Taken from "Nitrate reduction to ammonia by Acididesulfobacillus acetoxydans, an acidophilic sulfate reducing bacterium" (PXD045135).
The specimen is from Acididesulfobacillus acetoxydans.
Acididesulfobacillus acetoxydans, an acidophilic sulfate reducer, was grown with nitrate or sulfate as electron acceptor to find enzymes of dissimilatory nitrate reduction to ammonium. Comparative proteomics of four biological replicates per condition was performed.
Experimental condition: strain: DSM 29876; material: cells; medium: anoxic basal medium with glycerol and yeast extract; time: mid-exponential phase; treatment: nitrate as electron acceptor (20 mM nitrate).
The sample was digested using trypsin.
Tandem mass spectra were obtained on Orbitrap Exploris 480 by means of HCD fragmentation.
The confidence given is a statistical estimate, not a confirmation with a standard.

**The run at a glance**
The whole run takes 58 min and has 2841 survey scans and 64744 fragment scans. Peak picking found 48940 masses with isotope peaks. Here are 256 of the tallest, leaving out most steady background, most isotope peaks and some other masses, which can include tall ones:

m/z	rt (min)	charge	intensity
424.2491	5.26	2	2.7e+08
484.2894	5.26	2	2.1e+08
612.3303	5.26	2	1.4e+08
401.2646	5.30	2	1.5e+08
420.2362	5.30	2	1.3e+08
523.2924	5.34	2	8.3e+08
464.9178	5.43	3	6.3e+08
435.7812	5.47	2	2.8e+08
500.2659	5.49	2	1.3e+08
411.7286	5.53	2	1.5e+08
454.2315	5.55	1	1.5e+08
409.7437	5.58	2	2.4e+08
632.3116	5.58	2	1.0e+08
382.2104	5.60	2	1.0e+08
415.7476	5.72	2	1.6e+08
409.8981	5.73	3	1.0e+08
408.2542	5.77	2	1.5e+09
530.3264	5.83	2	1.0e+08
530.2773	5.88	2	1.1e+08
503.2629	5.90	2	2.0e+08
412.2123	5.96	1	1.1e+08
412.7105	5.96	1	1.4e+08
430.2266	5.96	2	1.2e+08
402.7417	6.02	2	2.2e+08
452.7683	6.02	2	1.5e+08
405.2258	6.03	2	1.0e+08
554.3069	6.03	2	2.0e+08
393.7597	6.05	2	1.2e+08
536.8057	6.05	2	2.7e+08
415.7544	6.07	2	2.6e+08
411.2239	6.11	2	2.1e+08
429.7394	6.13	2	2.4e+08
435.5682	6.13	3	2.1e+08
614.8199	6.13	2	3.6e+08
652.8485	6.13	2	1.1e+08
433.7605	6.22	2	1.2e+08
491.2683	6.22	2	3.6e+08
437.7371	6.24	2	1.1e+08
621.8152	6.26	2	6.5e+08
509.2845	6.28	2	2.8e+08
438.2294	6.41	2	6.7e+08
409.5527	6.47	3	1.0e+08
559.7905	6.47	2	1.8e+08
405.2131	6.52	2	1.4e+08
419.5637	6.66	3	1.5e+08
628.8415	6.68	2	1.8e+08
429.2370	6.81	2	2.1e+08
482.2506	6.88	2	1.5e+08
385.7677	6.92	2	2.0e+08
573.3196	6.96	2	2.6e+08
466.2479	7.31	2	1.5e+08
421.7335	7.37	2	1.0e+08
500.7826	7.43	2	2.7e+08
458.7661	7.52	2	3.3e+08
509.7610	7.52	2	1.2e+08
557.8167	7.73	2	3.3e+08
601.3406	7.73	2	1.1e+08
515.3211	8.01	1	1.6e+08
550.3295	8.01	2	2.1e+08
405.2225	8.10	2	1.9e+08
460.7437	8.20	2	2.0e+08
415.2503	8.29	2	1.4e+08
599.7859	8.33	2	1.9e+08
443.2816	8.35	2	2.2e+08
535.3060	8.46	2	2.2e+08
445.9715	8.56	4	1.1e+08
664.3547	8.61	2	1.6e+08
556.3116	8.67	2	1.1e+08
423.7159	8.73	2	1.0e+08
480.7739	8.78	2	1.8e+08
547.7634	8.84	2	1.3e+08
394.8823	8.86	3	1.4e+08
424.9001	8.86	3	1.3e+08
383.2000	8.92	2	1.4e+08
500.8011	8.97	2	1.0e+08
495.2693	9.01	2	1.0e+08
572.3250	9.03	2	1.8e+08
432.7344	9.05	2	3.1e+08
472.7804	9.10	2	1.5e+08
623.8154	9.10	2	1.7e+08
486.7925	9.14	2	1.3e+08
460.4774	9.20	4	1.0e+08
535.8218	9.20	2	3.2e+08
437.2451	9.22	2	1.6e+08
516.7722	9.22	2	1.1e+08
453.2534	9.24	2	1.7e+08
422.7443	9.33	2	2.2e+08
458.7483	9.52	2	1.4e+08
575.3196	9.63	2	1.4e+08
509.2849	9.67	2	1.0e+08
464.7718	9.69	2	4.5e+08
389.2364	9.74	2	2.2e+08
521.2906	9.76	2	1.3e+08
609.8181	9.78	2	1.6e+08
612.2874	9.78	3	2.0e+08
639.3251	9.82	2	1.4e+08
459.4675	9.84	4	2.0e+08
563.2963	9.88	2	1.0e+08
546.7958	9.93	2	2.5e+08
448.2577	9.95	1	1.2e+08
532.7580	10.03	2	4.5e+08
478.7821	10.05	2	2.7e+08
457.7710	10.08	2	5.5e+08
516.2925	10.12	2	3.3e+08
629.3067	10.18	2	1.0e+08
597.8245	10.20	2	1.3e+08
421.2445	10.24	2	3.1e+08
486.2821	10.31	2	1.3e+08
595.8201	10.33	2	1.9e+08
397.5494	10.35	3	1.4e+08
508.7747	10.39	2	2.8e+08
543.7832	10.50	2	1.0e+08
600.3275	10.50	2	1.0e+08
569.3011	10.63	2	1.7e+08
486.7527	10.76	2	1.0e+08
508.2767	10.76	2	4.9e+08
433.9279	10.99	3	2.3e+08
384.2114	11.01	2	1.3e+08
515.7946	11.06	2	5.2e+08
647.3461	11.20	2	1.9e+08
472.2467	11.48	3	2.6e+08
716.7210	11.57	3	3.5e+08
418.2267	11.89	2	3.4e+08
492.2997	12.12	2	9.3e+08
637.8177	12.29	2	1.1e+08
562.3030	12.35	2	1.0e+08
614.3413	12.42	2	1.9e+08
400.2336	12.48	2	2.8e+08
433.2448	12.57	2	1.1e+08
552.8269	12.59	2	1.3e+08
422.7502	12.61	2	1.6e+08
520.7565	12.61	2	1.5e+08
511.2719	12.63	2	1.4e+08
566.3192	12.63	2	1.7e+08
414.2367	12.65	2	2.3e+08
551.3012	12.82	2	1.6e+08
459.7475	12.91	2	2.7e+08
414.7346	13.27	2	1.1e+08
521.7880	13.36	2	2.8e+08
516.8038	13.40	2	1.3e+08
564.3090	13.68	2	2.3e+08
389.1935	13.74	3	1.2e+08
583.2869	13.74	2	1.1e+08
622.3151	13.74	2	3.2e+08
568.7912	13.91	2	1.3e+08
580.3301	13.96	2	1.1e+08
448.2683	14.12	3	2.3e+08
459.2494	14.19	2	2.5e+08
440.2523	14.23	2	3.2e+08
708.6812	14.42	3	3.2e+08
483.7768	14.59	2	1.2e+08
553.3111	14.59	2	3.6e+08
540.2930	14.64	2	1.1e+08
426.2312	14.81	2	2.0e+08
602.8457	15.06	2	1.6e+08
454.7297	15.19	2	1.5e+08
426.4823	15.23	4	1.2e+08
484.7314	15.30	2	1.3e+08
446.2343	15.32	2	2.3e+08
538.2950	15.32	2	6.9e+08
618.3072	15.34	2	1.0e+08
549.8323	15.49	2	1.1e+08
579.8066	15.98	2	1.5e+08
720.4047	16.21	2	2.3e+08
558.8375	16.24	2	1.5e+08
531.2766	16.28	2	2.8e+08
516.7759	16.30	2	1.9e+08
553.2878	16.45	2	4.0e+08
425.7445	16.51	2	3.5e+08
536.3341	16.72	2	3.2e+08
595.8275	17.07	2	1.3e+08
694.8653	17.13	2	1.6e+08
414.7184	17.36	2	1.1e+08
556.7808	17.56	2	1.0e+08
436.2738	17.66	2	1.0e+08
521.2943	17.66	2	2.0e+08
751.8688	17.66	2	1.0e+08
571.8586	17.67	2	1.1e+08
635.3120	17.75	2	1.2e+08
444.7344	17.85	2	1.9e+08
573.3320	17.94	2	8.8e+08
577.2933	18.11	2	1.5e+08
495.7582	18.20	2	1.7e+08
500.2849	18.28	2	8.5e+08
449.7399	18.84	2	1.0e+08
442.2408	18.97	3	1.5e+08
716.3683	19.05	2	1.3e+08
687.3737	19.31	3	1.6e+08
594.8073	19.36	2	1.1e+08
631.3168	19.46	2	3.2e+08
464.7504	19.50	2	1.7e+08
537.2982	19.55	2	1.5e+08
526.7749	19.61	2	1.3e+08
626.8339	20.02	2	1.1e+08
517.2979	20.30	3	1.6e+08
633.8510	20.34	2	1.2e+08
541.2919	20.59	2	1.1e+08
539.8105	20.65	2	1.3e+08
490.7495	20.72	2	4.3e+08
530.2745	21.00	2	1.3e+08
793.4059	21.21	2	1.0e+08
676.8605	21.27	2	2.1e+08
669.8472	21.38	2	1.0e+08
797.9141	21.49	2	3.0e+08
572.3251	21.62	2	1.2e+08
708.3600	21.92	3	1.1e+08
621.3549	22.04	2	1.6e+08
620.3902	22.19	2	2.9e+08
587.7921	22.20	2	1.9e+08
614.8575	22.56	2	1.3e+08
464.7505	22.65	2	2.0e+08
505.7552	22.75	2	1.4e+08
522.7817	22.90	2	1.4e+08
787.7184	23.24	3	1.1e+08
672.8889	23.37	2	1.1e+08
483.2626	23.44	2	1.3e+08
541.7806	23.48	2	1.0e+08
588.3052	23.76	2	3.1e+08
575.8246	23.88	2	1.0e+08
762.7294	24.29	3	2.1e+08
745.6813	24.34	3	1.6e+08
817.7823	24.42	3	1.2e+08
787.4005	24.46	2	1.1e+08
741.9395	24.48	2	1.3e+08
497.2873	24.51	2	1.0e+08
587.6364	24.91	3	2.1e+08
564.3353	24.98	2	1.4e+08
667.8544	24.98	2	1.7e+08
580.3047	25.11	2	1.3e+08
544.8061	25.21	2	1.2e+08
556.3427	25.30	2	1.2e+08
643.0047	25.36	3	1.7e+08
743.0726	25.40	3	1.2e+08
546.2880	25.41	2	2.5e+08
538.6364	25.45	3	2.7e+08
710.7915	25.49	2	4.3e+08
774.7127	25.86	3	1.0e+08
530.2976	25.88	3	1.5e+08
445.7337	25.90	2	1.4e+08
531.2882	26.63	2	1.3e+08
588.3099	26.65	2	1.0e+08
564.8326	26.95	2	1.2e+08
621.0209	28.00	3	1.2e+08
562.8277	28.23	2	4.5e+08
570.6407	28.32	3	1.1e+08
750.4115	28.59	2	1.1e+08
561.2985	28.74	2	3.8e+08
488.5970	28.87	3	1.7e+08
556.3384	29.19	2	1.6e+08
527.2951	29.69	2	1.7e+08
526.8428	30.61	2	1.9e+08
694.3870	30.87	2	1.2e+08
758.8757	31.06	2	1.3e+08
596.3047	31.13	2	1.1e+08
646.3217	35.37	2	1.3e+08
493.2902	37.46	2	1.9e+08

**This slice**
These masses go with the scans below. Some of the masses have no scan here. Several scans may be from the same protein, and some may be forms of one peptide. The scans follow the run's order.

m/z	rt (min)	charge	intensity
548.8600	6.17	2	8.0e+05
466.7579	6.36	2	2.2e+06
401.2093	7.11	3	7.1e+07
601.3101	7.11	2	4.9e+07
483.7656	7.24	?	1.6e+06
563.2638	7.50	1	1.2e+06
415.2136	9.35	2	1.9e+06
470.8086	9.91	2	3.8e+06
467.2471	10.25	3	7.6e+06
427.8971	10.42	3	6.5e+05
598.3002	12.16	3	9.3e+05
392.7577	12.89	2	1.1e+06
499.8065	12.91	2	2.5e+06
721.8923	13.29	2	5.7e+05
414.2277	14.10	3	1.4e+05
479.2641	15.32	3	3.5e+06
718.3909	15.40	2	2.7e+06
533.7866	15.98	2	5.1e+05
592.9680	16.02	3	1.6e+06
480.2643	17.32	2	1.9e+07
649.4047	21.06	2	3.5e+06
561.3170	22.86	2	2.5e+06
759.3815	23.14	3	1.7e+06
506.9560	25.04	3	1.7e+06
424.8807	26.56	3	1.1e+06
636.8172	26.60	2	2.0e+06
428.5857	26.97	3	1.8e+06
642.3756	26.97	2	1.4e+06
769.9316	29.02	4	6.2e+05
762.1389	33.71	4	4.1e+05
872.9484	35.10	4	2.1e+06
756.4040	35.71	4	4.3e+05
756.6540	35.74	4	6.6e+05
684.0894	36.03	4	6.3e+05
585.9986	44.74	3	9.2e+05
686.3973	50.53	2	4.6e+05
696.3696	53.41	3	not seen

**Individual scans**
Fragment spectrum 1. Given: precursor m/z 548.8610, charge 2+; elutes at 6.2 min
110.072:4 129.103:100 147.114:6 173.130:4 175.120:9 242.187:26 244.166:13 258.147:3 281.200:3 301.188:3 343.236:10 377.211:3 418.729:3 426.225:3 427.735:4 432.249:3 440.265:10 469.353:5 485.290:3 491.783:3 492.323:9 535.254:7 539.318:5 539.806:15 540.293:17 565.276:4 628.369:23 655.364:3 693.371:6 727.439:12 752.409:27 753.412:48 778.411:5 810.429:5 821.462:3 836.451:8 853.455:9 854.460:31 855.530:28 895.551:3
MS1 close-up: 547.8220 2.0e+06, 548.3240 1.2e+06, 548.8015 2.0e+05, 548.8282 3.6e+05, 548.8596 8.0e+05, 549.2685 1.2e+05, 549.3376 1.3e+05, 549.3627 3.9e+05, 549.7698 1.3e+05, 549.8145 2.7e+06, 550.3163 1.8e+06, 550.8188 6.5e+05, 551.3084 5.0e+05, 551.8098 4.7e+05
Likeliest peptide: IKKVPVVADK (confidence 99%)
Source protein: CBS domain protein (DEACI_0293, A0A8S0XUR8)
Matched peaks: y1-H2O (129.10), y1 (147.11), b2 (242.19), y4 (432.25), b4 (469.35), y9^2 (492.32), y6 (628.37), y7 (727.44), y8 (855.53)
Another precursor seems to contribute: LKTPSQPPAR/2 at m/z 547.82, with y1 (175.12), b3 (343.24), y4 (440.27), y7 (752.41), y8 (853.46)

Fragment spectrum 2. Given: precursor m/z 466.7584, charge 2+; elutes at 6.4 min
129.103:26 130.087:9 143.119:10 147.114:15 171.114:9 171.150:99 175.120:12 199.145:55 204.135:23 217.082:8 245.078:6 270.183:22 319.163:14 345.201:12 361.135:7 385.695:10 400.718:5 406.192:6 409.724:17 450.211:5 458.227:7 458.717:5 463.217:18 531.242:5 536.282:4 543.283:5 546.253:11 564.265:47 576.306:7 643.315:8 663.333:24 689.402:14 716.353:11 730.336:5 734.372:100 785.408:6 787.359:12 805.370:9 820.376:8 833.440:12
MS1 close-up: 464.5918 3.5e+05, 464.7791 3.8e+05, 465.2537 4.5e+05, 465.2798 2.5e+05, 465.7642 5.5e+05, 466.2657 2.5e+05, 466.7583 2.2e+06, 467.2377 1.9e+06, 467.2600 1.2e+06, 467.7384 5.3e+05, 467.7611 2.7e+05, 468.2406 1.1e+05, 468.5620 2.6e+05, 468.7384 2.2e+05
Likeliest peptide: VVAVTGSN[Deamidated]GK (confidence 99%)
Source protein: UDP-N-acetylmuramoyl-tripeptide--D-alanyl-D-alanine ligase (murF, A0A8S0WHS8)
Matched peaks: y1-H2O (129.10), y1-NH3 (130.09), internal-VA-CO (143.12), y1 (147.11), internal-VA (171.11), a2 (171.15), b2 (199.15), y2 (204.14), b3 (270.18), y3 (319.16), internal-TGSN[Deamidated] (361.14), y4 (406.19), y5 (463.22), y6-H2O (546.25), y6 (564.27), y7 (663.33), y8 (734.37), y9 (833.44)

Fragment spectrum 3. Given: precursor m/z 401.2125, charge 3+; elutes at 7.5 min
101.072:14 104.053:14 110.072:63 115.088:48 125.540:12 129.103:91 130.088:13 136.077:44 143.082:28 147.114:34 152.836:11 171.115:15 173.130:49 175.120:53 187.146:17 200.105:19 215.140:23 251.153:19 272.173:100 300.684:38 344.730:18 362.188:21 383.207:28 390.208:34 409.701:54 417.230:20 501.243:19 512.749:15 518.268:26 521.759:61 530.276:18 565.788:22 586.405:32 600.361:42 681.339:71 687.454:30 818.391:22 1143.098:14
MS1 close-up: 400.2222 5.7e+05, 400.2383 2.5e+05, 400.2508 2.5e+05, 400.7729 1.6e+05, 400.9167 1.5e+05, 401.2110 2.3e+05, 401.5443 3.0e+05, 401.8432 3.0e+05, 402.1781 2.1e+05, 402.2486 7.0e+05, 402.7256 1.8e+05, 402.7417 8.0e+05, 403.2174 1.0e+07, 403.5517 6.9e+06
Likeliest peptide: AAQLHYQGTGR (confidence 99%)
Source protein: Small ribosomal subunit protein uS9 (rpsI, A0A8S0W201)
Matched peaks: imm Q (101.07), imm H (110.07), a2 (115.09), imm Y (136.08), b2 (143.08), y1 (175.12), internal-AQ (200.11), internal-LH (251.15), y4 (390.21), y7^2 (409.70), y5-NH3 (501.24), y5 (518.27), y9-NH3^2 (521.76), y9^2 (530.28), y10^2 (565.79), y6 (681.34), y7 (818.39)

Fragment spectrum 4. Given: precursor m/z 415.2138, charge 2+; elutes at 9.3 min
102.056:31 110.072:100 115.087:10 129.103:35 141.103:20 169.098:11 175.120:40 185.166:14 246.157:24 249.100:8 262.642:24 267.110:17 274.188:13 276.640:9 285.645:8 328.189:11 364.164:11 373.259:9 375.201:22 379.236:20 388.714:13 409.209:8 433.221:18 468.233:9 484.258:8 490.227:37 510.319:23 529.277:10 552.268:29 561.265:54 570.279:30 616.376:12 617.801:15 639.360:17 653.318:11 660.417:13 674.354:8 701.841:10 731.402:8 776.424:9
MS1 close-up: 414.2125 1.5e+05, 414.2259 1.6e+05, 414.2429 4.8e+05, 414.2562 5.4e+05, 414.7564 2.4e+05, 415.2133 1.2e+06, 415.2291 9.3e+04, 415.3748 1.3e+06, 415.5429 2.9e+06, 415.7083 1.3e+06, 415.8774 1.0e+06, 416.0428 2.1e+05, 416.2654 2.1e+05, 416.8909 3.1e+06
Likeliest peptide: GRDSLPGGA (confidence 45%)
Source protein: Methylated-DNA--protein-cysteine methyltransferase (DEACI_1070, A0A8S0XVN8), if the peptide is right
Matched peaks: b5 (529.28)

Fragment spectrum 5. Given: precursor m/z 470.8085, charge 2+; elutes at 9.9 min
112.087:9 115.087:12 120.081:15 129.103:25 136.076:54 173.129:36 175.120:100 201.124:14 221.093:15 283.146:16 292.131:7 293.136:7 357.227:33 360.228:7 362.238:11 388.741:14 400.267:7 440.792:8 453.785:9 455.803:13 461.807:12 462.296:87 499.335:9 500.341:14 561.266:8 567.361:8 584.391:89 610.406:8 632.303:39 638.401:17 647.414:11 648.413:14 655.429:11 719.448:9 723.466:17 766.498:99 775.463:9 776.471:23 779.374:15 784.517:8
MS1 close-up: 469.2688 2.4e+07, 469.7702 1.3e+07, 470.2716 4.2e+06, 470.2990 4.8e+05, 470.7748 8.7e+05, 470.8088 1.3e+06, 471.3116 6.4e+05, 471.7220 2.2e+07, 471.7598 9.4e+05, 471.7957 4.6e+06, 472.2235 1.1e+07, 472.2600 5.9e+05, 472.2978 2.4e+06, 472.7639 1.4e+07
Likeliest peptide: SLRPALKR (confidence 90%)
Source protein: Small ribosomal subunit protein uS9 (rpsI, A0A8S0W201)
Matched peaks: imm R-NH3 (112.09), a2 (173.13), y1 (175.12), b2 (201.12), b3 (357.23), y6-NH3^2 (362.24), prec-H2O^2 (461.81), prec-NH3^2 (462.30), y5-NH3 (567.36), y5 (584.39), a6 (610.41), b6 (638.40), y6-NH3 (723.47), b7 (766.50)

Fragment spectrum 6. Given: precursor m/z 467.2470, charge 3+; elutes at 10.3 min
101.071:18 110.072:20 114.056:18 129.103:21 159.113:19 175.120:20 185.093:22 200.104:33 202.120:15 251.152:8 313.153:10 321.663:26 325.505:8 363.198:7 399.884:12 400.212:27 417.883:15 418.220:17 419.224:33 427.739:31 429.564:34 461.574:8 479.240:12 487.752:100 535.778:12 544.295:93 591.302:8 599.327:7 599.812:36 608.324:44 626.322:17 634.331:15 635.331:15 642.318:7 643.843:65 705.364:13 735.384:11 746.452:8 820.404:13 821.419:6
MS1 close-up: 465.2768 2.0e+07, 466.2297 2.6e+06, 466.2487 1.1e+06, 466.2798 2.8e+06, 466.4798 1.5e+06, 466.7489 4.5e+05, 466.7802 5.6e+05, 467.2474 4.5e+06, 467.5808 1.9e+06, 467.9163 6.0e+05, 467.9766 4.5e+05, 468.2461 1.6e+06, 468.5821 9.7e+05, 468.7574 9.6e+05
Likeliest peptide: [Acetyl]-AAQLHYQGTGRR (confidence 99%)
Source protein: Small ribosomal subunit protein uS9 (rpsI, A0A8S0W201)
Matched peaks: imm Q (101.07), imm H (110.07), b1 (114.06), y1 (175.12), b2 (185.09), internal-AQ (200.10), internal-LH (251.15), b3 (313.15), y9^3 (363.20), y7^2 (419.22), y11^3 (429.56), prec-NH3^3 (461.57), y8-NH3^2 (479.24), y8^2 (487.75), y9-NH3^2 (535.78), y9^2 (544.30), y10-NH3^2 (599.81), y10^2 (608.32), y11-NH3^2 (635.33), y11^2 (643.84), y7-NH3 (820.40)

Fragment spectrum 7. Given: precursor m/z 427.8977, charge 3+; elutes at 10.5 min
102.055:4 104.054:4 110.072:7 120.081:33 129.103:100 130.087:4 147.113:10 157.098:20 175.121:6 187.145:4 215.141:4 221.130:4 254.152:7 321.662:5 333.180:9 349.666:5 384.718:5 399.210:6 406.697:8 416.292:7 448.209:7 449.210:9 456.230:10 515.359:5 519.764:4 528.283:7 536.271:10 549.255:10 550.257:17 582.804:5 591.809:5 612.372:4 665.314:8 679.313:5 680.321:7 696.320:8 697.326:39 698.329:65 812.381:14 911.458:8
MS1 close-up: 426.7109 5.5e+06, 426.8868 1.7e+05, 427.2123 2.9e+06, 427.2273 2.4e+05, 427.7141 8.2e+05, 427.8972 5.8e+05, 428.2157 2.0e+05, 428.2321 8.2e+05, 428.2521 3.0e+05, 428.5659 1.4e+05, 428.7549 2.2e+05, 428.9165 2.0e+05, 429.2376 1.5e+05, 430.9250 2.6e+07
Likeliest peptide: VGTIVFEHHSR (confidence 99%)
Source protein: Metal-sensitive transcriptional repressor (DEACI_2380, A0A8S0VX91)
Matched peaks: imm E (102.06), imm H (110.07), imm F (120.08), a2 (129.10), b2 (157.10), y1 (175.12), internal-TI-CO (187.15), internal-TI (215.14), y3 (399.21), y6^2 (406.70), y7^2 (456.23), y4 (536.27), y10-H2O^2 (582.80), y10^2 (591.81), y5 (665.31), y6 (812.38), y7 (911.46)
Another precursor seems to contribute: GVFTDGEK/2 at m/z 426.71, with y1 (147.11), y3 (333.18), y4 (448.21), y5 (549.26), y6 (696.32)

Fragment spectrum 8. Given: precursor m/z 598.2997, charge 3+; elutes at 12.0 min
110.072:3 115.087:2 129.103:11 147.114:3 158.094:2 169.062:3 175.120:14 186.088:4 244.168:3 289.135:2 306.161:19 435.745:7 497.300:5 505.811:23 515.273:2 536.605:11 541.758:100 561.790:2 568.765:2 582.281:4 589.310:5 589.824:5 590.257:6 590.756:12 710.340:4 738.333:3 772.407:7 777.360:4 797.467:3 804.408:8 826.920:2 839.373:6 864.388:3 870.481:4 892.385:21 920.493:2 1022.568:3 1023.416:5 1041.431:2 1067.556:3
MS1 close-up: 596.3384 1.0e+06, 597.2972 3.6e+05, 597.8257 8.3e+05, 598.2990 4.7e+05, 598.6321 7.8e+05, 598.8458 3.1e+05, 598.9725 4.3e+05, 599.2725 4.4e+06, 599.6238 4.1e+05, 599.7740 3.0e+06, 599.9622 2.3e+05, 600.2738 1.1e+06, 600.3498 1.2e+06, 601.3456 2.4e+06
Likeliest peptide: GQPGAM[Oxidation]LHDPEEIARR (confidence 90%)
Source protein: 5-oxoprolinase subunit A (pxpA, A0A8S0Y1J9)
Matched peaks: imm H (110.07), a2 (158.09), b2-NH3 (169.06), y1 (175.12), b2 (186.09), y7^2 (435.75), y14^3 (536.61), y9^2 (561.79), y14-CH4SO^2 (772.41), y14^2 (804.41), y7 (870.48)

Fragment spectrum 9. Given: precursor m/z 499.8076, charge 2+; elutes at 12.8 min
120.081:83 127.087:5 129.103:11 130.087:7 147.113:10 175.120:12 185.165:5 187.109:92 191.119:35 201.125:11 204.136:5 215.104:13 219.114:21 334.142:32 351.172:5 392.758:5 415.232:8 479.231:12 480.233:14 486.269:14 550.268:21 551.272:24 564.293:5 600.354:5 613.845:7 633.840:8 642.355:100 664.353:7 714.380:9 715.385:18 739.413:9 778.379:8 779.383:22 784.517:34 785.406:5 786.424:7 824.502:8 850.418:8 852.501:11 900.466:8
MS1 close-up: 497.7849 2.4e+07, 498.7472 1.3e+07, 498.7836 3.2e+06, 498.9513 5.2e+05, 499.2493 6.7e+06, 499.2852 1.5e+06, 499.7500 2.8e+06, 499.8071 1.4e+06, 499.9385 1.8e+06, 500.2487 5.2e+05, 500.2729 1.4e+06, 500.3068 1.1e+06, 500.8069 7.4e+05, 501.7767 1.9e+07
Likeliest peptide: DVSLRPALK (confidence 50%)
Source protein: Small ribosomal subunit protein uS9 (rpsI, A0A8S0W201), if the peptide is right
Matched peaks: y1-H2O (129.10), y1-NH3 (130.09), y1 (147.11), a2 (187.11), b2 (215.10), y7^2 (392.76), b7 (739.41), a8 (824.50), b8 (852.50)

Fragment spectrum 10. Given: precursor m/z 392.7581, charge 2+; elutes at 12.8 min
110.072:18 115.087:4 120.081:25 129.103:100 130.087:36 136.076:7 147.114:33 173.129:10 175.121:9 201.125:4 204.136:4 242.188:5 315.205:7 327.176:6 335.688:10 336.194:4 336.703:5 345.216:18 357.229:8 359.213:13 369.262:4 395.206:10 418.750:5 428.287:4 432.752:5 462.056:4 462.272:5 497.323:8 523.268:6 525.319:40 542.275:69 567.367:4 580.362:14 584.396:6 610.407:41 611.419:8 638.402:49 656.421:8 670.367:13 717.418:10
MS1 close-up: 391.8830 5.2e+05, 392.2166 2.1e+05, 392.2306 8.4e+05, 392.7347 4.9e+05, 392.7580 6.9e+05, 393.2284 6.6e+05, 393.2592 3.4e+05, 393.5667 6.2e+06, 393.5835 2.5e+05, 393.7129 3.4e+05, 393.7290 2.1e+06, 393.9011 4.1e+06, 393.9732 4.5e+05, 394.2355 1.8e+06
Relative to scan 5, this peptide measures about 156.10 Da lighter. Shared peaks include scan 5's b2, b3 and b6. Shifted by that mass: that scan's y5 to 428.29 (y4 here).
Likeliest peptide: SLRPALK (confidence 90%)
Source protein: Small ribosomal subunit protein uS9 (rpsI, A0A8S0W201)
Matched peaks: y1-H2O (129.10), y1-NH3 (130.09), y1 (147.11), a2 (173.13), b2 (201.13), y2-H2O (242.19), b3 (357.23), y4 (428.29), a5 (497.32), b5 (525.32), y5-NH3 (567.37), y5 (584.40), a6 (610.41), b6 (638.40)

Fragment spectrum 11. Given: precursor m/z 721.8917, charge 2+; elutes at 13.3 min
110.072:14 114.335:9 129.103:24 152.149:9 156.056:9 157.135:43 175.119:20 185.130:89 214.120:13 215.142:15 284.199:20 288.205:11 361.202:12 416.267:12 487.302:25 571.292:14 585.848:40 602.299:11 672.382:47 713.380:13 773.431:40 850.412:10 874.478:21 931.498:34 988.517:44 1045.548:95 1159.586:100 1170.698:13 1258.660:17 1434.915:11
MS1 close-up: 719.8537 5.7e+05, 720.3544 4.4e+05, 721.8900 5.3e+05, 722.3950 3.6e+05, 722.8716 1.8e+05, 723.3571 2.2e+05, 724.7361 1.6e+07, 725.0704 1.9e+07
Likeliest peptide: ALVNGGGTTGQAGALR (confidence 99%)
Source protein: Small ribosomal subunit protein uS9 (rpsI, A0A8S0W201)
Matched peaks: a2 (157.14), y1 (175.12), b2 (185.13), internal-VN (214.12), b3 (284.20), y2 (288.21), y4 (416.27), y5 (487.30), y13-H2O^2 (571.29), y7 (672.38), prec-NH3^2 (713.38), y8 (773.43), y9 (874.48), y10 (931.50), y11 (988.52), y12 (1045.55), y13 (1159.59), y14 (1258.66)

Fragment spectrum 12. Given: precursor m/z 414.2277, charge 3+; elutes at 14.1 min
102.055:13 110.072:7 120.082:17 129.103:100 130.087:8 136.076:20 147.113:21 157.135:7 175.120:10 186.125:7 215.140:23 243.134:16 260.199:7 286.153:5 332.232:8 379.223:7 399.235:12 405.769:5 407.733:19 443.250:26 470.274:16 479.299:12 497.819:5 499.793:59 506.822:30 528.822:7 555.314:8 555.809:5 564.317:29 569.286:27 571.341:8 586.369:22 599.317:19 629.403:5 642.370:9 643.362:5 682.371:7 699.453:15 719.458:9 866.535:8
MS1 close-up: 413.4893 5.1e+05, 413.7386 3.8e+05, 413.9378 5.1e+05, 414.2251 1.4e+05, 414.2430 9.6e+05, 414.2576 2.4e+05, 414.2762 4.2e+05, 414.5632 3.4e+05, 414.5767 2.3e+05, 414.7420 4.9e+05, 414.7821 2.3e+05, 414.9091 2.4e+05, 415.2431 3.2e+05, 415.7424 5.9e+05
Likeliest peptide: RELAEYFGKK (confidence 99%)
Source protein: Small ribosomal subunit protein uS9 (rpsI, A0A8S0W201)
Matched peaks: imm E (102.06), imm F (120.08), y1-H2O (129.10), y1-NH3 (130.09), imm Y (136.08), y1 (147.11), b2 (286.15), y3 (332.23), b3 (399.24), b4 (470.27), y4 (479.30), b5 (599.32), y5 (642.37)

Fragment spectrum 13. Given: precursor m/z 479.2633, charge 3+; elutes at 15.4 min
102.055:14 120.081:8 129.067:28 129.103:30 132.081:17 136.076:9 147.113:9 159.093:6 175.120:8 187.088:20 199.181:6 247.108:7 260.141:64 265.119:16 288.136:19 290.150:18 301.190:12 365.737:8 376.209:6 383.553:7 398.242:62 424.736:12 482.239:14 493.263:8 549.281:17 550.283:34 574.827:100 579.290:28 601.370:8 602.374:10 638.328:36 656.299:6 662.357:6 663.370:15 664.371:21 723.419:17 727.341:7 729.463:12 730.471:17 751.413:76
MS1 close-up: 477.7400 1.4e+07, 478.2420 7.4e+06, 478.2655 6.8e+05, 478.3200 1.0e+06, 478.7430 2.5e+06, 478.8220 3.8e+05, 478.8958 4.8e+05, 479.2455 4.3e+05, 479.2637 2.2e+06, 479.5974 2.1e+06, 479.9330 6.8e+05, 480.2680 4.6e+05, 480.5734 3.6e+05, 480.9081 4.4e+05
Likeliest peptide: TWPARPSEIPPGK (confidence 90%)
Source protein: UDP-N-acetylmuramoyl-tripeptide--D-alanyl-D-alanine ligase (murF, A0A8S0WHS8)
Matched peaks: imm E (102.06), y1-H2O (129.10), y1 (147.11), imm W (159.09), a2 (260.14), b2 (288.14), y3 (301.19), y11^3 (383.55), y4 (398.24), y11^2 (574.83), internal-PARPSE (638.33)

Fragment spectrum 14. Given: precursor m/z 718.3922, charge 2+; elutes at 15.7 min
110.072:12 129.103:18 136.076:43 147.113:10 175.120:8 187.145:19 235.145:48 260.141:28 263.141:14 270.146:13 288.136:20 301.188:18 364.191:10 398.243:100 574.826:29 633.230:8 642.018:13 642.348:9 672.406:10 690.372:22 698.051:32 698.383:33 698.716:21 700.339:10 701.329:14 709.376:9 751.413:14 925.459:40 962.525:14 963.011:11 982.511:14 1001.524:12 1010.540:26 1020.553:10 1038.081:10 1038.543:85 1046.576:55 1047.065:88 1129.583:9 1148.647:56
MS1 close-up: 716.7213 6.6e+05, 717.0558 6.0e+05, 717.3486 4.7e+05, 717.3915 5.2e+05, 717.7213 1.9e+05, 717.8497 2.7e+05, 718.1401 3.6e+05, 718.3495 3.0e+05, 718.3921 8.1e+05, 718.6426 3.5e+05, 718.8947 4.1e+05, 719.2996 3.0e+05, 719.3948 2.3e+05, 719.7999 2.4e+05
The same neutral mass as scan 13, at another charge and at about the same time. Shared peaks include that scan's b2, y1, y3, y4 and y11^2.
Likeliest peptide: TWPARPSEIPPGK (confidence 99%)
Source protein: UDP-N-acetylmuramoyl-tripeptide--D-alanyl-D-alanine ligase (murF, A0A8S0WHS8)
Matched peaks: y1-H2O (129.10), y1 (147.11), a2 (260.14), b2 (288.14), y3 (301.19), y4 (398.24), y11^2 (574.83), b6 (709.38), b8 (925.46), a9 (1010.54), b9 (1038.54), y11 (1148.65)

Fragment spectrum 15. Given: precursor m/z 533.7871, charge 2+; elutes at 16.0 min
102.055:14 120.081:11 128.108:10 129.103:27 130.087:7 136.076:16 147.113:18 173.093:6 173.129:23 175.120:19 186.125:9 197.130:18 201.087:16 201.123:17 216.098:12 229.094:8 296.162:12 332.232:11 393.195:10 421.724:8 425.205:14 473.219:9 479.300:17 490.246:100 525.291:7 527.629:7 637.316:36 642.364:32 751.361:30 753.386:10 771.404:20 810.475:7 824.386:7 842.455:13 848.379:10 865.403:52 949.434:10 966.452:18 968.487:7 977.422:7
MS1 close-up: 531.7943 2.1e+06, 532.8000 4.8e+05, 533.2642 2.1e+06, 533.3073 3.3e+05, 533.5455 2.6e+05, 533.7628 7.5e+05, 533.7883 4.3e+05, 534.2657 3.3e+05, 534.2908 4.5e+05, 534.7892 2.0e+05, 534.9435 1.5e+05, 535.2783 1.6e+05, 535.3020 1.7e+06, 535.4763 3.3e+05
Compared with scan 12, the neutral mass is about 174.10 Da lighter. Recurring here: that scan's y1, y3, y4 and y5. Moved by the same mass: that scan's b5 to 425.21 (b4 here).
Likeliest peptide: [Glu->pyro-Glu]-ELAEYFGKK (confidence 75%)
Source protein: Small ribosomal subunit protein uS9 (rpsI, A0A8S0W201), if the peptide is right
Matched peaks: imm E (102.06), imm F (120.08), y1-H2O (129.10), y1-NH3 (130.09), imm Y (136.08), y1 (147.11), a2 (197.13), b3 (296.16), y3 (332.23), y7^2 (421.72), b4 (425.21), y4 (479.30), y5 (642.36), y6 (771.40)

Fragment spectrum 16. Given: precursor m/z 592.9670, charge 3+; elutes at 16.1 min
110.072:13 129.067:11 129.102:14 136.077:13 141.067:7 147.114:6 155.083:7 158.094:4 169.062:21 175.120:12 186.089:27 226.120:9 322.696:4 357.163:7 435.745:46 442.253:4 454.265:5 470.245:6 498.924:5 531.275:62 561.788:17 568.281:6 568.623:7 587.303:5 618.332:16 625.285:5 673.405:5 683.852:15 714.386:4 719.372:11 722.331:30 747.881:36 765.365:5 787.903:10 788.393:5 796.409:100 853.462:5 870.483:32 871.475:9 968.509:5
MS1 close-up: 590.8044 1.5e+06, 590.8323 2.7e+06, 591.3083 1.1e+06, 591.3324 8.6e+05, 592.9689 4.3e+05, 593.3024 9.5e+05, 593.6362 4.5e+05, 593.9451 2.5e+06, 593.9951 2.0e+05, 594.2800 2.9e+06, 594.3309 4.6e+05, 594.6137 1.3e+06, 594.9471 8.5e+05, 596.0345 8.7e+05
Against scan 8, this peptide measures about 16.00 Da lighter. The peaks in common include scan 8's b2, y1, y7, y7^2 and y9^2. Moved by the same mass, divided by the ion's charge: scan 8's y14^2 to 796.41, y14^3 to 531.28.
Likeliest peptide: GQPGAMLHDPEEIARR (confidence 99%)
Source protein: 5-oxoprolinase subunit A (pxpA, A0A8S0Y1J9)
Matched peaks: imm H (110.07), internal-GA (129.07), internal-PG (155.08), a2 (158.09), b2-NH3 (169.06), y1 (175.12), b2 (186.09), internal-QP (226.12), y5^2 (322.70), internal-PGAM (357.16), y7^2 (435.75), internal-PGAML (470.25), y13^3 (498.92), y14^3 (531.28), y9^2 (561.79), y10^2 (618.33), y11^2 (683.85), y12^2 (719.37), y13^2 (747.88), y14-NH3^2 (787.90), y14^2 (796.41), y7-NH3 (853.46), y7 (870.48)

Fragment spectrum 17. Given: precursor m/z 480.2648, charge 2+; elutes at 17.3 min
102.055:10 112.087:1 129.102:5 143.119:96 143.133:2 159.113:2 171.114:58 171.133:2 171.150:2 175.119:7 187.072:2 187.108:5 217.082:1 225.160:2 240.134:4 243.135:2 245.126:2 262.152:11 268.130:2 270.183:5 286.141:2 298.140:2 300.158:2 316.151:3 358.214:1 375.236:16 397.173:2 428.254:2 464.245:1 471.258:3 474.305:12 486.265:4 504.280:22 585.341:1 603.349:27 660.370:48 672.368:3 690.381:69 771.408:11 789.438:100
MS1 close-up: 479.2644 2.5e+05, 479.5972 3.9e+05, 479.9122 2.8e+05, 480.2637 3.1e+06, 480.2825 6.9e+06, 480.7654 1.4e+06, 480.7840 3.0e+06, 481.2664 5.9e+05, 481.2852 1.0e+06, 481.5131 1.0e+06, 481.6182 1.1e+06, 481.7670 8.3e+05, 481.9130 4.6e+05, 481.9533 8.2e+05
Likeliest peptide: GLEGVELSR (confidence 99%)
Source protein: UDP-N-acetylmuramoyl-tripeptide--D-alanyl-D-alanine ligase (murF, A0A8S0WHS8)
Matched peaks: imm E (102.06), imm R-NH3 (112.09), a2 (143.12), b2 (171.11), y1 (175.12), internal-EG (187.07), internal-LE (243.14), y2-NH3 (245.13), y2 (262.15), internal-EGV-H2O (268.13), internal-EGV (286.14), b3 (300.16), y3-NH3 (358.21), y3 (375.24), prec-H2O^2 (471.26), y4-H2O (486.27), y4 (504.28), y5-H2O (585.34), y5 (603.35), y6 (660.37), y7-H2O (771.41)

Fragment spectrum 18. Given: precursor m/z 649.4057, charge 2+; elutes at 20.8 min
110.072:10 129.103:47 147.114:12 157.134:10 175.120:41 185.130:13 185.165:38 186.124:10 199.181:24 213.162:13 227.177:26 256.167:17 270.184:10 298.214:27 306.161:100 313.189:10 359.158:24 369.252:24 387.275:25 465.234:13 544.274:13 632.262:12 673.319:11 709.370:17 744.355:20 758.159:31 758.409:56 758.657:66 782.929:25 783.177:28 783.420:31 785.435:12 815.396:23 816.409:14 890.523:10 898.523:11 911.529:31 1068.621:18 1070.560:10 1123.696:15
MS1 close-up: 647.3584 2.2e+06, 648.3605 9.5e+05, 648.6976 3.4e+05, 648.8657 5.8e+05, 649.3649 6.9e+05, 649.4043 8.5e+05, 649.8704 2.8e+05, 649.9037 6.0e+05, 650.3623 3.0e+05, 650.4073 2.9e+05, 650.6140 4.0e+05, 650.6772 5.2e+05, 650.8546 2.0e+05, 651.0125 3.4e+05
Likeliest peptide: LVGIISRGDIVR (confidence 90%)
Source protein: CBS domain protein (DEACI_0293, A0A8S0XUR8)
Matched peaks: y1 (175.12), a2 (185.17), b2 (213.16), b3 (270.18), y3 (387.28), y7-NH3 (785.44), y8-NH3 (898.52), y10-NH3 (1068.62), b11 (1123.70)

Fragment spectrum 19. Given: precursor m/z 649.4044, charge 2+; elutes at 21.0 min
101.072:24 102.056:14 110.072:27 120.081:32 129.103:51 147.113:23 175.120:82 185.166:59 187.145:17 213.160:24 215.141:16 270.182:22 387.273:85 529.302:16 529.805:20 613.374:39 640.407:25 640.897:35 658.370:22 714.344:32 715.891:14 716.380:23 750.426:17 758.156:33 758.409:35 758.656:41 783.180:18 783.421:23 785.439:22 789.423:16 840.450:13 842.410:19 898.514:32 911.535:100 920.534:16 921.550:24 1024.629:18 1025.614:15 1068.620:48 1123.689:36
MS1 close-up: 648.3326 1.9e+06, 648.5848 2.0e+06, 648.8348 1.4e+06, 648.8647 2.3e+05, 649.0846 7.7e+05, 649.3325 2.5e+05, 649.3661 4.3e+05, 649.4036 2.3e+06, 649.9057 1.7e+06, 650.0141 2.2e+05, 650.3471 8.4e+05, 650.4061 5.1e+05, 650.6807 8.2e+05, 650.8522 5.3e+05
The same precursor as scan 18 and at about the same time. The peaks in common include that scan's b2, b3, b11, y1 and y3.
Likeliest peptide: LVGIISRGDIVR (confidence 90%)
Source protein: CBS domain protein (DEACI_0293, A0A8S0XUR8)
Matched peaks: y1 (175.12), a2 (185.17), b2 (213.16), b3 (270.18), y3 (387.27), prec-NH3^2 (640.90), y8-NH3 (898.51), b9 (911.54), b10 (1024.63), y10-NH3 (1068.62), b11 (1123.69)
Another precursor seems to contribute: IREEGEQATFDTGVHGLHPELVR/4 at m/z 648.33, with y5 (613.37), b6 (714.34), y6 (750.43), b7 (842.41), y8 (920.53)

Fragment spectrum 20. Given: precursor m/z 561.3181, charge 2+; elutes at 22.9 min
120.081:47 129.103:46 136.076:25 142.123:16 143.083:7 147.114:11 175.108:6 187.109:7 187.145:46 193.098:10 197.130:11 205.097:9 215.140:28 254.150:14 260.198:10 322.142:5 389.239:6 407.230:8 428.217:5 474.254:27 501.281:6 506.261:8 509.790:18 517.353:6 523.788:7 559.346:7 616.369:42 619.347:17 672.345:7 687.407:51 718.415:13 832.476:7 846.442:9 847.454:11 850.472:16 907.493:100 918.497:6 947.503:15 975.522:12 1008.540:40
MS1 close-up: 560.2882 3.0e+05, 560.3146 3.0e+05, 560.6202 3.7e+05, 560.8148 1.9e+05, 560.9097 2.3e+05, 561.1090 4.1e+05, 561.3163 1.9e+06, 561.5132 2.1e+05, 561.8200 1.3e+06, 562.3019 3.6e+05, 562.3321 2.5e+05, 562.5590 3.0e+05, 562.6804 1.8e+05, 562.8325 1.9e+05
Likeliest peptide: LTGYAGGLELK (confidence 99%)
Source protein: Methylated-DNA--protein-cysteine methyltransferase (DEACI_1070, A0A8S0XVN8)
Matched peaks: y1-H2O (129.10), imm Y (136.08), y1 (147.11), a2 (187.15), b2-H2O (197.13), b2 (215.14), b3-H2O (254.15), y2 (260.20), internal-TGY (322.14), y3 (389.24), b5 (506.26), y5 (559.35), y6 (616.37), y7 (687.41), y8 (850.47), y9 (907.49), b10 (975.52), y10 (1008.54)

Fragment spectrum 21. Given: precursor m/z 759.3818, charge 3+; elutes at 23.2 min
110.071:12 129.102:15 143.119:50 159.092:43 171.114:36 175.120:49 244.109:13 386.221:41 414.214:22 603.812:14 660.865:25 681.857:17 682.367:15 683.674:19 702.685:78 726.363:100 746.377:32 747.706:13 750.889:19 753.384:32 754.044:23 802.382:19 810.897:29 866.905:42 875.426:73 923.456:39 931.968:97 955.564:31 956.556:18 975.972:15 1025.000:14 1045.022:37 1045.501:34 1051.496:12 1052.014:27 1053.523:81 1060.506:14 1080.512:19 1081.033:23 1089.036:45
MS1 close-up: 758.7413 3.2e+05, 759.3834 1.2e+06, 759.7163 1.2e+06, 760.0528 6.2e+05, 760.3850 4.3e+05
Likeliest peptide: VAGWLEEERPGYAQEMVRR (confidence 99%)
Source protein: Methylated-DNA--protein-cysteine methyltransferase (DEACI_1070, A0A8S0XVN8)
Matched peaks: a2 (143.12), imm W (159.09), b2 (171.11), y1 (175.12), internal-GW (244.11), a4 (386.22), b4 (414.21), y10^2 (603.81), y11^2 (681.86), y16^3 (683.67), y17^3 (702.69), y18^3 (726.36), y12^2 (746.38), prec-H2O^3 (753.38), y13-NH3^2 (802.38), y13^2 (810.90), y14-NH3^2 (866.91), y14^2 (875.43), y15-NH3^2 (923.46), y15^2 (931.97), y16^2 (1025.00), b18^2 (1051.50), y17^2 (1053.52), y18-NH3^2 (1080.51), y18^2 (1089.04)

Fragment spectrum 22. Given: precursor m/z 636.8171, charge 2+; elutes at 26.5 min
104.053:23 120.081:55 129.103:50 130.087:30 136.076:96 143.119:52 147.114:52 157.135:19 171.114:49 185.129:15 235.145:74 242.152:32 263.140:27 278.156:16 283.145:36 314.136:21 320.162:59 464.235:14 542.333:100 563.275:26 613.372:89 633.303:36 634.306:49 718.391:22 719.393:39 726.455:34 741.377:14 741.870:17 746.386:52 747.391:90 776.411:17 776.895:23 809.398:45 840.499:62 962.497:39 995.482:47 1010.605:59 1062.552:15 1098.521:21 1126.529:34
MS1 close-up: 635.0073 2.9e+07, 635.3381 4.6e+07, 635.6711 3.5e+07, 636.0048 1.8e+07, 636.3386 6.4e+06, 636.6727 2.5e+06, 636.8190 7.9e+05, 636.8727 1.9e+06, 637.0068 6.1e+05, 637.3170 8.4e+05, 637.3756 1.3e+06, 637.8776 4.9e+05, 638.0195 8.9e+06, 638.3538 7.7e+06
Likeliest peptide: FYGLRGDWMK (confidence 99%)
Source protein: UDP-N-acetylmuramoyl-tripeptide--D-alanyl-D-alanine ligase (murF, A0A8S0WHS8)
Matched peaks: imm M (104.05), imm F (120.08), y1-H2O (129.10), y1-NH3 (130.09), imm Y (136.08), y1 (147.11), y2 (278.16), a2 (283.15), y3 (464.24), y9^2 (563.28), b7 (809.40), y8 (962.50), b8 (995.48), a9 (1098.52), b9 (1126.53)
Another precursor seems to contribute: VYGLNIAPANIK/2 at m/z 636.87, with b2 (263.14), b3 (320.16), y5 (542.33), y6 (613.37), y7 (726.46), y8 (840.50), y10 (1010.61)

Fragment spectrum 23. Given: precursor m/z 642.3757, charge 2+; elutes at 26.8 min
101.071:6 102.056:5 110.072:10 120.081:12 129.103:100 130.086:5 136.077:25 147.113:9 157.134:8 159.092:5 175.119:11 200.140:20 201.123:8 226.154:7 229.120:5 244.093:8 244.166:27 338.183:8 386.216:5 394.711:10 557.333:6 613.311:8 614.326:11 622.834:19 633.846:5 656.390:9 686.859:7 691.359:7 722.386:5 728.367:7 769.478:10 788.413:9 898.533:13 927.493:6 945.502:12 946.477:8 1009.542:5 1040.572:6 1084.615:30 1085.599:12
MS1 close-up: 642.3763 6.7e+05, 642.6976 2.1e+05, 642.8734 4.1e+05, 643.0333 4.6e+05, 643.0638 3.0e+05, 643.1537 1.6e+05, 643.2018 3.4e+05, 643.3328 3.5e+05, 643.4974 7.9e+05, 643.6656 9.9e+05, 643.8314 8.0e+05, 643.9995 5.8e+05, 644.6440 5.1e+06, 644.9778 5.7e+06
Likeliest peptide: AKWELVEALPK (confidence 99%)
Source protein: UDP-N-acetylmuramoyl-tripeptide--D-alanyl-D-alanine ligase (murF, A0A8S0WHS8)
Matched peaks: imm E (102.06), y1-H2O (129.10), y1-NH3 (130.09), y1 (147.11), imm W (159.09), b2 (200.14), y2-H2O (226.15), y2 (244.17), b3 (386.22), y5 (557.33), prec-NH3^2 (633.85), y6 (656.39), y7 (769.48), y8 (898.53), b8 (927.49), b9 (1040.57), y9 (1084.62)

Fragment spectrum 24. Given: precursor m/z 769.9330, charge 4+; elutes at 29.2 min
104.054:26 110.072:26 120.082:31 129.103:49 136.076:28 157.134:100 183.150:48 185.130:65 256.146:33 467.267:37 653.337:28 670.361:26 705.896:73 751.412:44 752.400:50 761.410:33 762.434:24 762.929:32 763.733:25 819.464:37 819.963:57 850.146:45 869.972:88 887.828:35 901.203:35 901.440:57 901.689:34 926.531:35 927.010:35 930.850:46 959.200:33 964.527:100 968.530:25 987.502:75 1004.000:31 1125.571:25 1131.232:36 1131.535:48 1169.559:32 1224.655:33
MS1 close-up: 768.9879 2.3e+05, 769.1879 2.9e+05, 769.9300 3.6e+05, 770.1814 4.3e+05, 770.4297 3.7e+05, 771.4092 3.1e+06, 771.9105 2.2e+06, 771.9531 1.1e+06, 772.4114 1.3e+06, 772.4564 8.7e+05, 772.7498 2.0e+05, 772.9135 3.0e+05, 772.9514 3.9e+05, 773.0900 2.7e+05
Likeliest peptide: ALTEIARPDTGVITNIGTAHLELLGSREK with an M+1 precursor (confidence 90%)
Source protein: UDP-N-acetylmuramoyl-tripeptide--D-alanyl-D-alanine ligase (murF, A0A8S0WHS8)
Matched peaks: imm H (110.07), y1-H2O (129.10), a2 (157.13), b2 (185.13), y13^2 (705.90), y14^2 (762.43), y15^2 (819.46), y15^2 isotope (819.96), y24^3 (850.15), y16^2 (869.97), y25^3 (887.83), y17^2 (926.53), y26^3 (930.85), y27^3 (964.53), b11 (1125.57), b12 (1224.66)

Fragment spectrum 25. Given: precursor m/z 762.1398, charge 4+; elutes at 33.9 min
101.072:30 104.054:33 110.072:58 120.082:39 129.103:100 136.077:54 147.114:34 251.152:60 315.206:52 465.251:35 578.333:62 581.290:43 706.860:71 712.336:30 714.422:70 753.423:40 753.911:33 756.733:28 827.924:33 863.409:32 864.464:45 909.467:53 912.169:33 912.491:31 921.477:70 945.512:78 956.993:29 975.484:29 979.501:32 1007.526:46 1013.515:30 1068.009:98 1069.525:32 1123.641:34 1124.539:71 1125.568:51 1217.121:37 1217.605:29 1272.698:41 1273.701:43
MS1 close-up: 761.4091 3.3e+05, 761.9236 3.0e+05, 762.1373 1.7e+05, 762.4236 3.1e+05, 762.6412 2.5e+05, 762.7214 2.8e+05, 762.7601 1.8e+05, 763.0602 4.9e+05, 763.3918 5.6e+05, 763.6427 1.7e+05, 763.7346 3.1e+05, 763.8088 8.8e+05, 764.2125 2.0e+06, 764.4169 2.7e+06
Likeliest peptide: AGTSPTVAILGEMYELGEESKSGHNRVGR (confidence 60%)
Source protein: UDP-N-acetylmuramoyl-tripeptide--D-alanyl-D-alanine ligase (murF, A0A8S0WHS8), if the peptide is right
Matched peaks: a2 (101.07), imm M (104.05), imm H (110.07), imm Y (136.08), y13^2 (706.86), y19^3 (712.34), y15^2 (827.92), y8-H2O (864.46), y19^2 (1068.01)

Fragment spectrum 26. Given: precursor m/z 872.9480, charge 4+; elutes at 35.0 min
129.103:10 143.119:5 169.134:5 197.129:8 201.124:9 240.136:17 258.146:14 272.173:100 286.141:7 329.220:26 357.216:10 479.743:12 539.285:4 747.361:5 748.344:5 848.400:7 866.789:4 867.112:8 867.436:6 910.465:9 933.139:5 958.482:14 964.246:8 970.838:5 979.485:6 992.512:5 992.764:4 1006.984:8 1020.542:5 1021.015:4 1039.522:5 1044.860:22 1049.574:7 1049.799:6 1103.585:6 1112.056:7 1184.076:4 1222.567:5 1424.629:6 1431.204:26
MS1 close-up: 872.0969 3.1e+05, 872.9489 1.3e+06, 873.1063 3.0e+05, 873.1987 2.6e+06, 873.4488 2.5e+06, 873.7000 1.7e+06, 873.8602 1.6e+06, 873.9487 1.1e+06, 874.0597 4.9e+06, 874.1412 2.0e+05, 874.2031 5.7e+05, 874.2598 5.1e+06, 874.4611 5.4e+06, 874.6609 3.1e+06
Likeliest peptide: ISGVPVINDKNEPIGFISDGDIMSNIGYRDPR (confidence 90%)
Source protein: CBS domain protein (DEACI_0293, A0A8S0XUR8)
Matched peaks: internal-VP-CO (169.13), internal-VP (197.13), b2 (201.12), b3-H2O (240.14), b3 (258.15), y2 (272.17), internal-GDI (286.14), a4 (329.22), b4 (357.22), y9^2 (539.29), y13^2 (747.36), y15^2 (848.40), y26^3 (979.49), y18^2 (1006.98), y28^3 (1044.86), y20^2 (1112.06)

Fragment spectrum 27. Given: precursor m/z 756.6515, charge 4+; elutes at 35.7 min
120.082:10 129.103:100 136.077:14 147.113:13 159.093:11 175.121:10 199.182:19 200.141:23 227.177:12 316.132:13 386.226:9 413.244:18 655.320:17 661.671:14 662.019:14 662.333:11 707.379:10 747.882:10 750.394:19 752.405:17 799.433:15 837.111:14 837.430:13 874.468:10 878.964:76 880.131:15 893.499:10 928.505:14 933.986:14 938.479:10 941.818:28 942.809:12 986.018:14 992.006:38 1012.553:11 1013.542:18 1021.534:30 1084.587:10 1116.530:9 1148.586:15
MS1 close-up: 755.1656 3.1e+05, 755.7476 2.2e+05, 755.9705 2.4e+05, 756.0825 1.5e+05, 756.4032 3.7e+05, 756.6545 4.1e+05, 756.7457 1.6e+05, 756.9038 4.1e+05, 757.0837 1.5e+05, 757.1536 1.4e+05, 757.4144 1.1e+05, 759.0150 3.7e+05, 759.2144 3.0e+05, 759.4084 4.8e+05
Likeliest peptide: AKWELVEALPKDGWAVLNAEDRPSAEK with an M+1 precursor (confidence 60%)
Source protein: UDP-N-acetylmuramoyl-tripeptide--D-alanyl-D-alanine ligase (murF, A0A8S0WHS8), if the peptide is right
Matched peaks: y1-H2O (129.10), y1 (147.11), imm W (159.09), b2 (200.14), internal-LVEA (413.24), internal-PKDGWA (655.32), y18^3 (661.67), y25^3 (941.82), y18^2 (992.01), y10 (1116.53), y21^2 (1148.59)

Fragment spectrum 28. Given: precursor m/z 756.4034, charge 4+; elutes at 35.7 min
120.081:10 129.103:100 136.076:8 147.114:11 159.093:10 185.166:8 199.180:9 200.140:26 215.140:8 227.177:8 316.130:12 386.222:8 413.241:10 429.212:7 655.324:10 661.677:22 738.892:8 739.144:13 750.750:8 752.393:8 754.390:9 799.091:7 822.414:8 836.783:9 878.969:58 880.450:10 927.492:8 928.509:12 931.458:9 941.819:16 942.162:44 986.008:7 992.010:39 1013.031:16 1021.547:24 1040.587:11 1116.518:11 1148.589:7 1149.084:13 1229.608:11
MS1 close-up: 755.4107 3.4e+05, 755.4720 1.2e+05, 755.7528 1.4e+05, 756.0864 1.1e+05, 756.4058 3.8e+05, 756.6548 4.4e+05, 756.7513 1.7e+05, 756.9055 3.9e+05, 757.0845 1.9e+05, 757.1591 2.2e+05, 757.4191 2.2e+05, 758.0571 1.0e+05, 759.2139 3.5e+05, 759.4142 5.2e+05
Compared with scan 23, the neutral mass is about 1738.85 Da heavier. Recurring here: that scan's b2, b3, b8, b9 and y1.
Likeliest peptide: AKWELVEALPKDGWAVLNAEDRPSAEK (confidence 90%)
Source protein: UDP-N-acetylmuramoyl-tripeptide--D-alanyl-D-alanine ligase (murF, A0A8S0WHS8)
Matched peaks: y1-H2O (129.10), y1 (147.11), imm W (159.09), b2 (200.14), b3 (386.22), internal-LVEA (413.24), internal-PKDGWA (655.32), y18^3 (661.68), y22^3 (799.09), y23^3 (836.78), b8 (927.49), y8 (931.46), y25^3 (941.82), y25^3 isotope (942.16), y18^2 (992.01), b9 (1040.59), y10 (1116.52), y21^2 (1148.59), y21^2 isotope (1149.08), y11 (1229.61)

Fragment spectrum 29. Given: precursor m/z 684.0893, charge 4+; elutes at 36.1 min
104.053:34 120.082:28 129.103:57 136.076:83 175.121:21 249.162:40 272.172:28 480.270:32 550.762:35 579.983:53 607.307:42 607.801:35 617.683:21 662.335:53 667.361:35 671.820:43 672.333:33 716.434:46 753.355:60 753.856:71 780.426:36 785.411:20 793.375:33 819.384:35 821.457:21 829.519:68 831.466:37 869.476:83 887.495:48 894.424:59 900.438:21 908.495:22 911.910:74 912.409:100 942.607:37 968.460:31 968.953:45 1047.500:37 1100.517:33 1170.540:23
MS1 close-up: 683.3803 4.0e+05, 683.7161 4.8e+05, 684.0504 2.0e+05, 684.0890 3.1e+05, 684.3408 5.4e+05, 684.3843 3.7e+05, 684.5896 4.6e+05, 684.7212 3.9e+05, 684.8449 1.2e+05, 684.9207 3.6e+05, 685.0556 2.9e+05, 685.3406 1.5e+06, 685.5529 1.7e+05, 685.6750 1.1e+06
Likeliest peptide: AGTSPTVAILGEMYELGEESKSGHNR (confidence 90%)
Source protein: UDP-N-acetylmuramoyl-tripeptide--D-alanyl-D-alanine ligase (murF, A0A8S0WHS8)
Matched peaks: imm M (104.05), imm Y (136.08), y1 (175.12), y10^2 (550.76), y11^2 (607.31), y12^2 (671.82), y13^2 (753.36), y13^2 isotope (753.86), b9-H2O (780.43), y7 (785.41), y16^2 (911.91), y16^2 isotope (912.41), y17^2 (968.46), y17^2 isotope (968.95), y10 (1100.52)

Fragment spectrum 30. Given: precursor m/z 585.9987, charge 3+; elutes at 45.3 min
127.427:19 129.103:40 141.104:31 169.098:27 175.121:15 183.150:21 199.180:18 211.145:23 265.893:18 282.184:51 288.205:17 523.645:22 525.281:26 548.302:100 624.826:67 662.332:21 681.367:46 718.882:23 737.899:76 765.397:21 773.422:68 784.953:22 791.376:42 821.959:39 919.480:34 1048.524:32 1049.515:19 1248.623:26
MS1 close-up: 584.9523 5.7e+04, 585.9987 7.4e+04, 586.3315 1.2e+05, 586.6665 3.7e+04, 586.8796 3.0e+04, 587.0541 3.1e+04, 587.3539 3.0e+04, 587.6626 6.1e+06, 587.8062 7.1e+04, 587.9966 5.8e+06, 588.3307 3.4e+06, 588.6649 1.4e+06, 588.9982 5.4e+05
Likeliest peptide: LPAGAWVLVK[Acetyl]GSRGM[Oxidation]R (confidence 70%)
Source protein: UDP-N-acetylmuramoyl-tripeptide--D-alanyl-D-alanine ligase (murF, A0A8S0WHS8), if the peptide is right
Matched peaks: y1 (175.12), a2 (183.15), b2 (211.15), b3 (282.18), y15^3 (548.30), y13^2 (737.90), y14^2 (773.42), y15^2 (821.96)

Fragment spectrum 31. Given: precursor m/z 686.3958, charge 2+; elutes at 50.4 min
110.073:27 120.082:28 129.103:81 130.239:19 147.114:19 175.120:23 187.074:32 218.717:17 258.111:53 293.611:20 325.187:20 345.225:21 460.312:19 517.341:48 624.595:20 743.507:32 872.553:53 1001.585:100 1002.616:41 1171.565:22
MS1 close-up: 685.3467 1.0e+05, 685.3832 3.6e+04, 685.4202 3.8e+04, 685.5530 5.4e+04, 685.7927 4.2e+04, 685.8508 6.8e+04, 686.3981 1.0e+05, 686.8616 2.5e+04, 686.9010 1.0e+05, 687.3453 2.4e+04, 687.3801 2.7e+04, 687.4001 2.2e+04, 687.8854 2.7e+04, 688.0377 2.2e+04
Likeliest peptide: EGAIEELIGVLTK (confidence 99%)
Source protein: Metal-sensitive transcriptional repressor (DEACI_2380, A0A8S0VX91)
Matched peaks: y1-H2O (129.10), y1 (147.11), b2 (187.07), b3 (258.11), y4 (460.31), y5 (517.34), y7 (743.51), y8 (872.55), y9 (1001.59)

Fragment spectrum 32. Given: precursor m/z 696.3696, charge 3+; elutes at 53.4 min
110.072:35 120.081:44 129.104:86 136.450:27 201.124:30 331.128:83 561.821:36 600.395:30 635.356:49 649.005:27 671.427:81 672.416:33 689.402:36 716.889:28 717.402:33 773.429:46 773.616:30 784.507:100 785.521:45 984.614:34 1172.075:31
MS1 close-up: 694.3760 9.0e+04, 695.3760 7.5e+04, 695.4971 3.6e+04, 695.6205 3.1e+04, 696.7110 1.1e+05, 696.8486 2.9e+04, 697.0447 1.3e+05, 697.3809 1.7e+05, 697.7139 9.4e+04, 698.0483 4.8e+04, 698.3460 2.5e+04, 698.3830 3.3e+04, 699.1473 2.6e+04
Likeliest peptide: no peptide assigned

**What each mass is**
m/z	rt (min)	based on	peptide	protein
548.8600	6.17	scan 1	IKKVPVVADK	CBS domain protein (A0A8S0XUR8)
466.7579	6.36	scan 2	VVAVTGSN[Deamidated]GK	murF
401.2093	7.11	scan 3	AAQLHYQGTGR	rpsI
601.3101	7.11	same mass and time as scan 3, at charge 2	AAQLHYQGTGR	rpsI
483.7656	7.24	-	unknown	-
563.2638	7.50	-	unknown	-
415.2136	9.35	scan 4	GRDSLPGGA (only a guess)	Methylated-DNA--protein-cysteine methyltransferase (A0A8S0XVN8), if the peptide is right
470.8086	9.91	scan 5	SLRPALKR	rpsI
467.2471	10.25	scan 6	[Acetyl]-AAQLHYQGTGRR	rpsI
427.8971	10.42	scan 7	VGTIVFEHHSR	Metal-sensitive transcriptional repressor (A0A8S0VX91)
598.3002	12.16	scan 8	GQPGAM[Oxidation]LHDPEEIARR	pxpA
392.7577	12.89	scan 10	SLRPALK	rpsI
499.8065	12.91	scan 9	DVSLRPALK (only a guess)	rpsI, if the peptide is right
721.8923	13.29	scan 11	ALVNGGGTTGQAGALR	rpsI
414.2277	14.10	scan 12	RELAEYFGKK	rpsI
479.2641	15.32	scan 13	TWPARPSEIPPGK	murF
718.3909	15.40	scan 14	TWPARPSEIPPGK	murF
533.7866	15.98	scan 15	[Glu->pyro-Glu]-ELAEYFGKK (uncertain)	rpsI, if the peptide is right
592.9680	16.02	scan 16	GQPGAMLHDPEEIARR	pxpA
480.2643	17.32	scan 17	GLEGVELSR	murF
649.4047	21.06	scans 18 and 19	LVGIISRGDIVR	CBS domain protein (A0A8S0XUR8)
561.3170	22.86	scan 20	LTGYAGGLELK	Methylated-DNA--protein-cysteine methyltransferase (A0A8S0XVN8)
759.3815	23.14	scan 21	VAGWLEEERPGYAQEMVRR	Methylated-DNA--protein-cysteine methyltransferase (A0A8S0XVN8)
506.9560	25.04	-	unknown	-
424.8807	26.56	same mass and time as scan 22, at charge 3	FYGLRGDWMK	murF
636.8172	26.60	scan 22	FYGLRGDWMK	murF
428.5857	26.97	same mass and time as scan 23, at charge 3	AKWELVEALPK	murF
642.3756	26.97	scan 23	AKWELVEALPK	murF
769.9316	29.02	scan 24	ALTEIARPDTGVITNIGTAHLELLGSREK with an M+1 precursor	murF
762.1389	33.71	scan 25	AGTSPTVAILGEMYELGEESKSGHNRVGR (uncertain)	murF, if the peptide is right
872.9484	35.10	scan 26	ISGVPVINDKNEPIGFISDGDIMSNIGYRDPR	CBS domain protein (A0A8S0XUR8)
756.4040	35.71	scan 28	AKWELVEALPKDGWAVLNAEDRPSAEK	murF
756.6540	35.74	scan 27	AKWELVEALPKDGWAVLNAEDRPSAEK with an M+1 precursor (uncertain)	murF, if the peptide is right
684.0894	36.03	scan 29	AGTSPTVAILGEMYELGEESKSGHNR	murF
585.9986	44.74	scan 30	LPAGAWVLVK[Acetyl]GSRGM[Oxidation]R (uncertain)	murF, if the peptide is right
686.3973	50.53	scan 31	EGAIEELIGVLTK	Metal-sensitive transcriptional repressor (A0A8S0VX91)
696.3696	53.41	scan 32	unknown	-

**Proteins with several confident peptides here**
- Scans 1, 18, 19 and 26: 3 peptides of CBS domain protein (DEACI_0293, A0A8S0XUR8). These scans cover residues 26-57, 117-126 and 128-139 of its 148 residues.
- Scans 2, 13, 14, 17, 22, 23, 24, 28 and 29: 8 peptides of UDP-N-acetylmuramoyl-tripeptide--D-alanyl-D-alanine ligase (murF, A0A8S0WHS8). These scans cover residues 77-89, 116-125, 183-211, 215-241, 251-260, 322-330 and 367-392 of its 478 residues. Scans 25, 27 and 30 may belong here too.
- Scans 3, 5, 6, 10, 11 and 12: 6 peptides of Small ribosomal subunit protein uS9 (rpsI, A0A8S0W201). These scans cover residues 2-13, 34-43, 66-81 and 94-101 of its 131 residues. Scans 9 and 15 may belong here too.
- Scans 7 and 31: 2 peptides of Metal-sensitive transcriptional repressor (DEACI_2380, A0A8S0VX91). These scans cover residues 54-64 and 77-89 of its 92 residues.
- Scans 20 and 21: 2 peptides of Methylated-DNA--protein-cysteine methyltransferase (DEACI_1070, A0A8S0XVN8). These scans cover residues 63-81 and 372-382 of its 399 residues. Scan 4 may belong here too.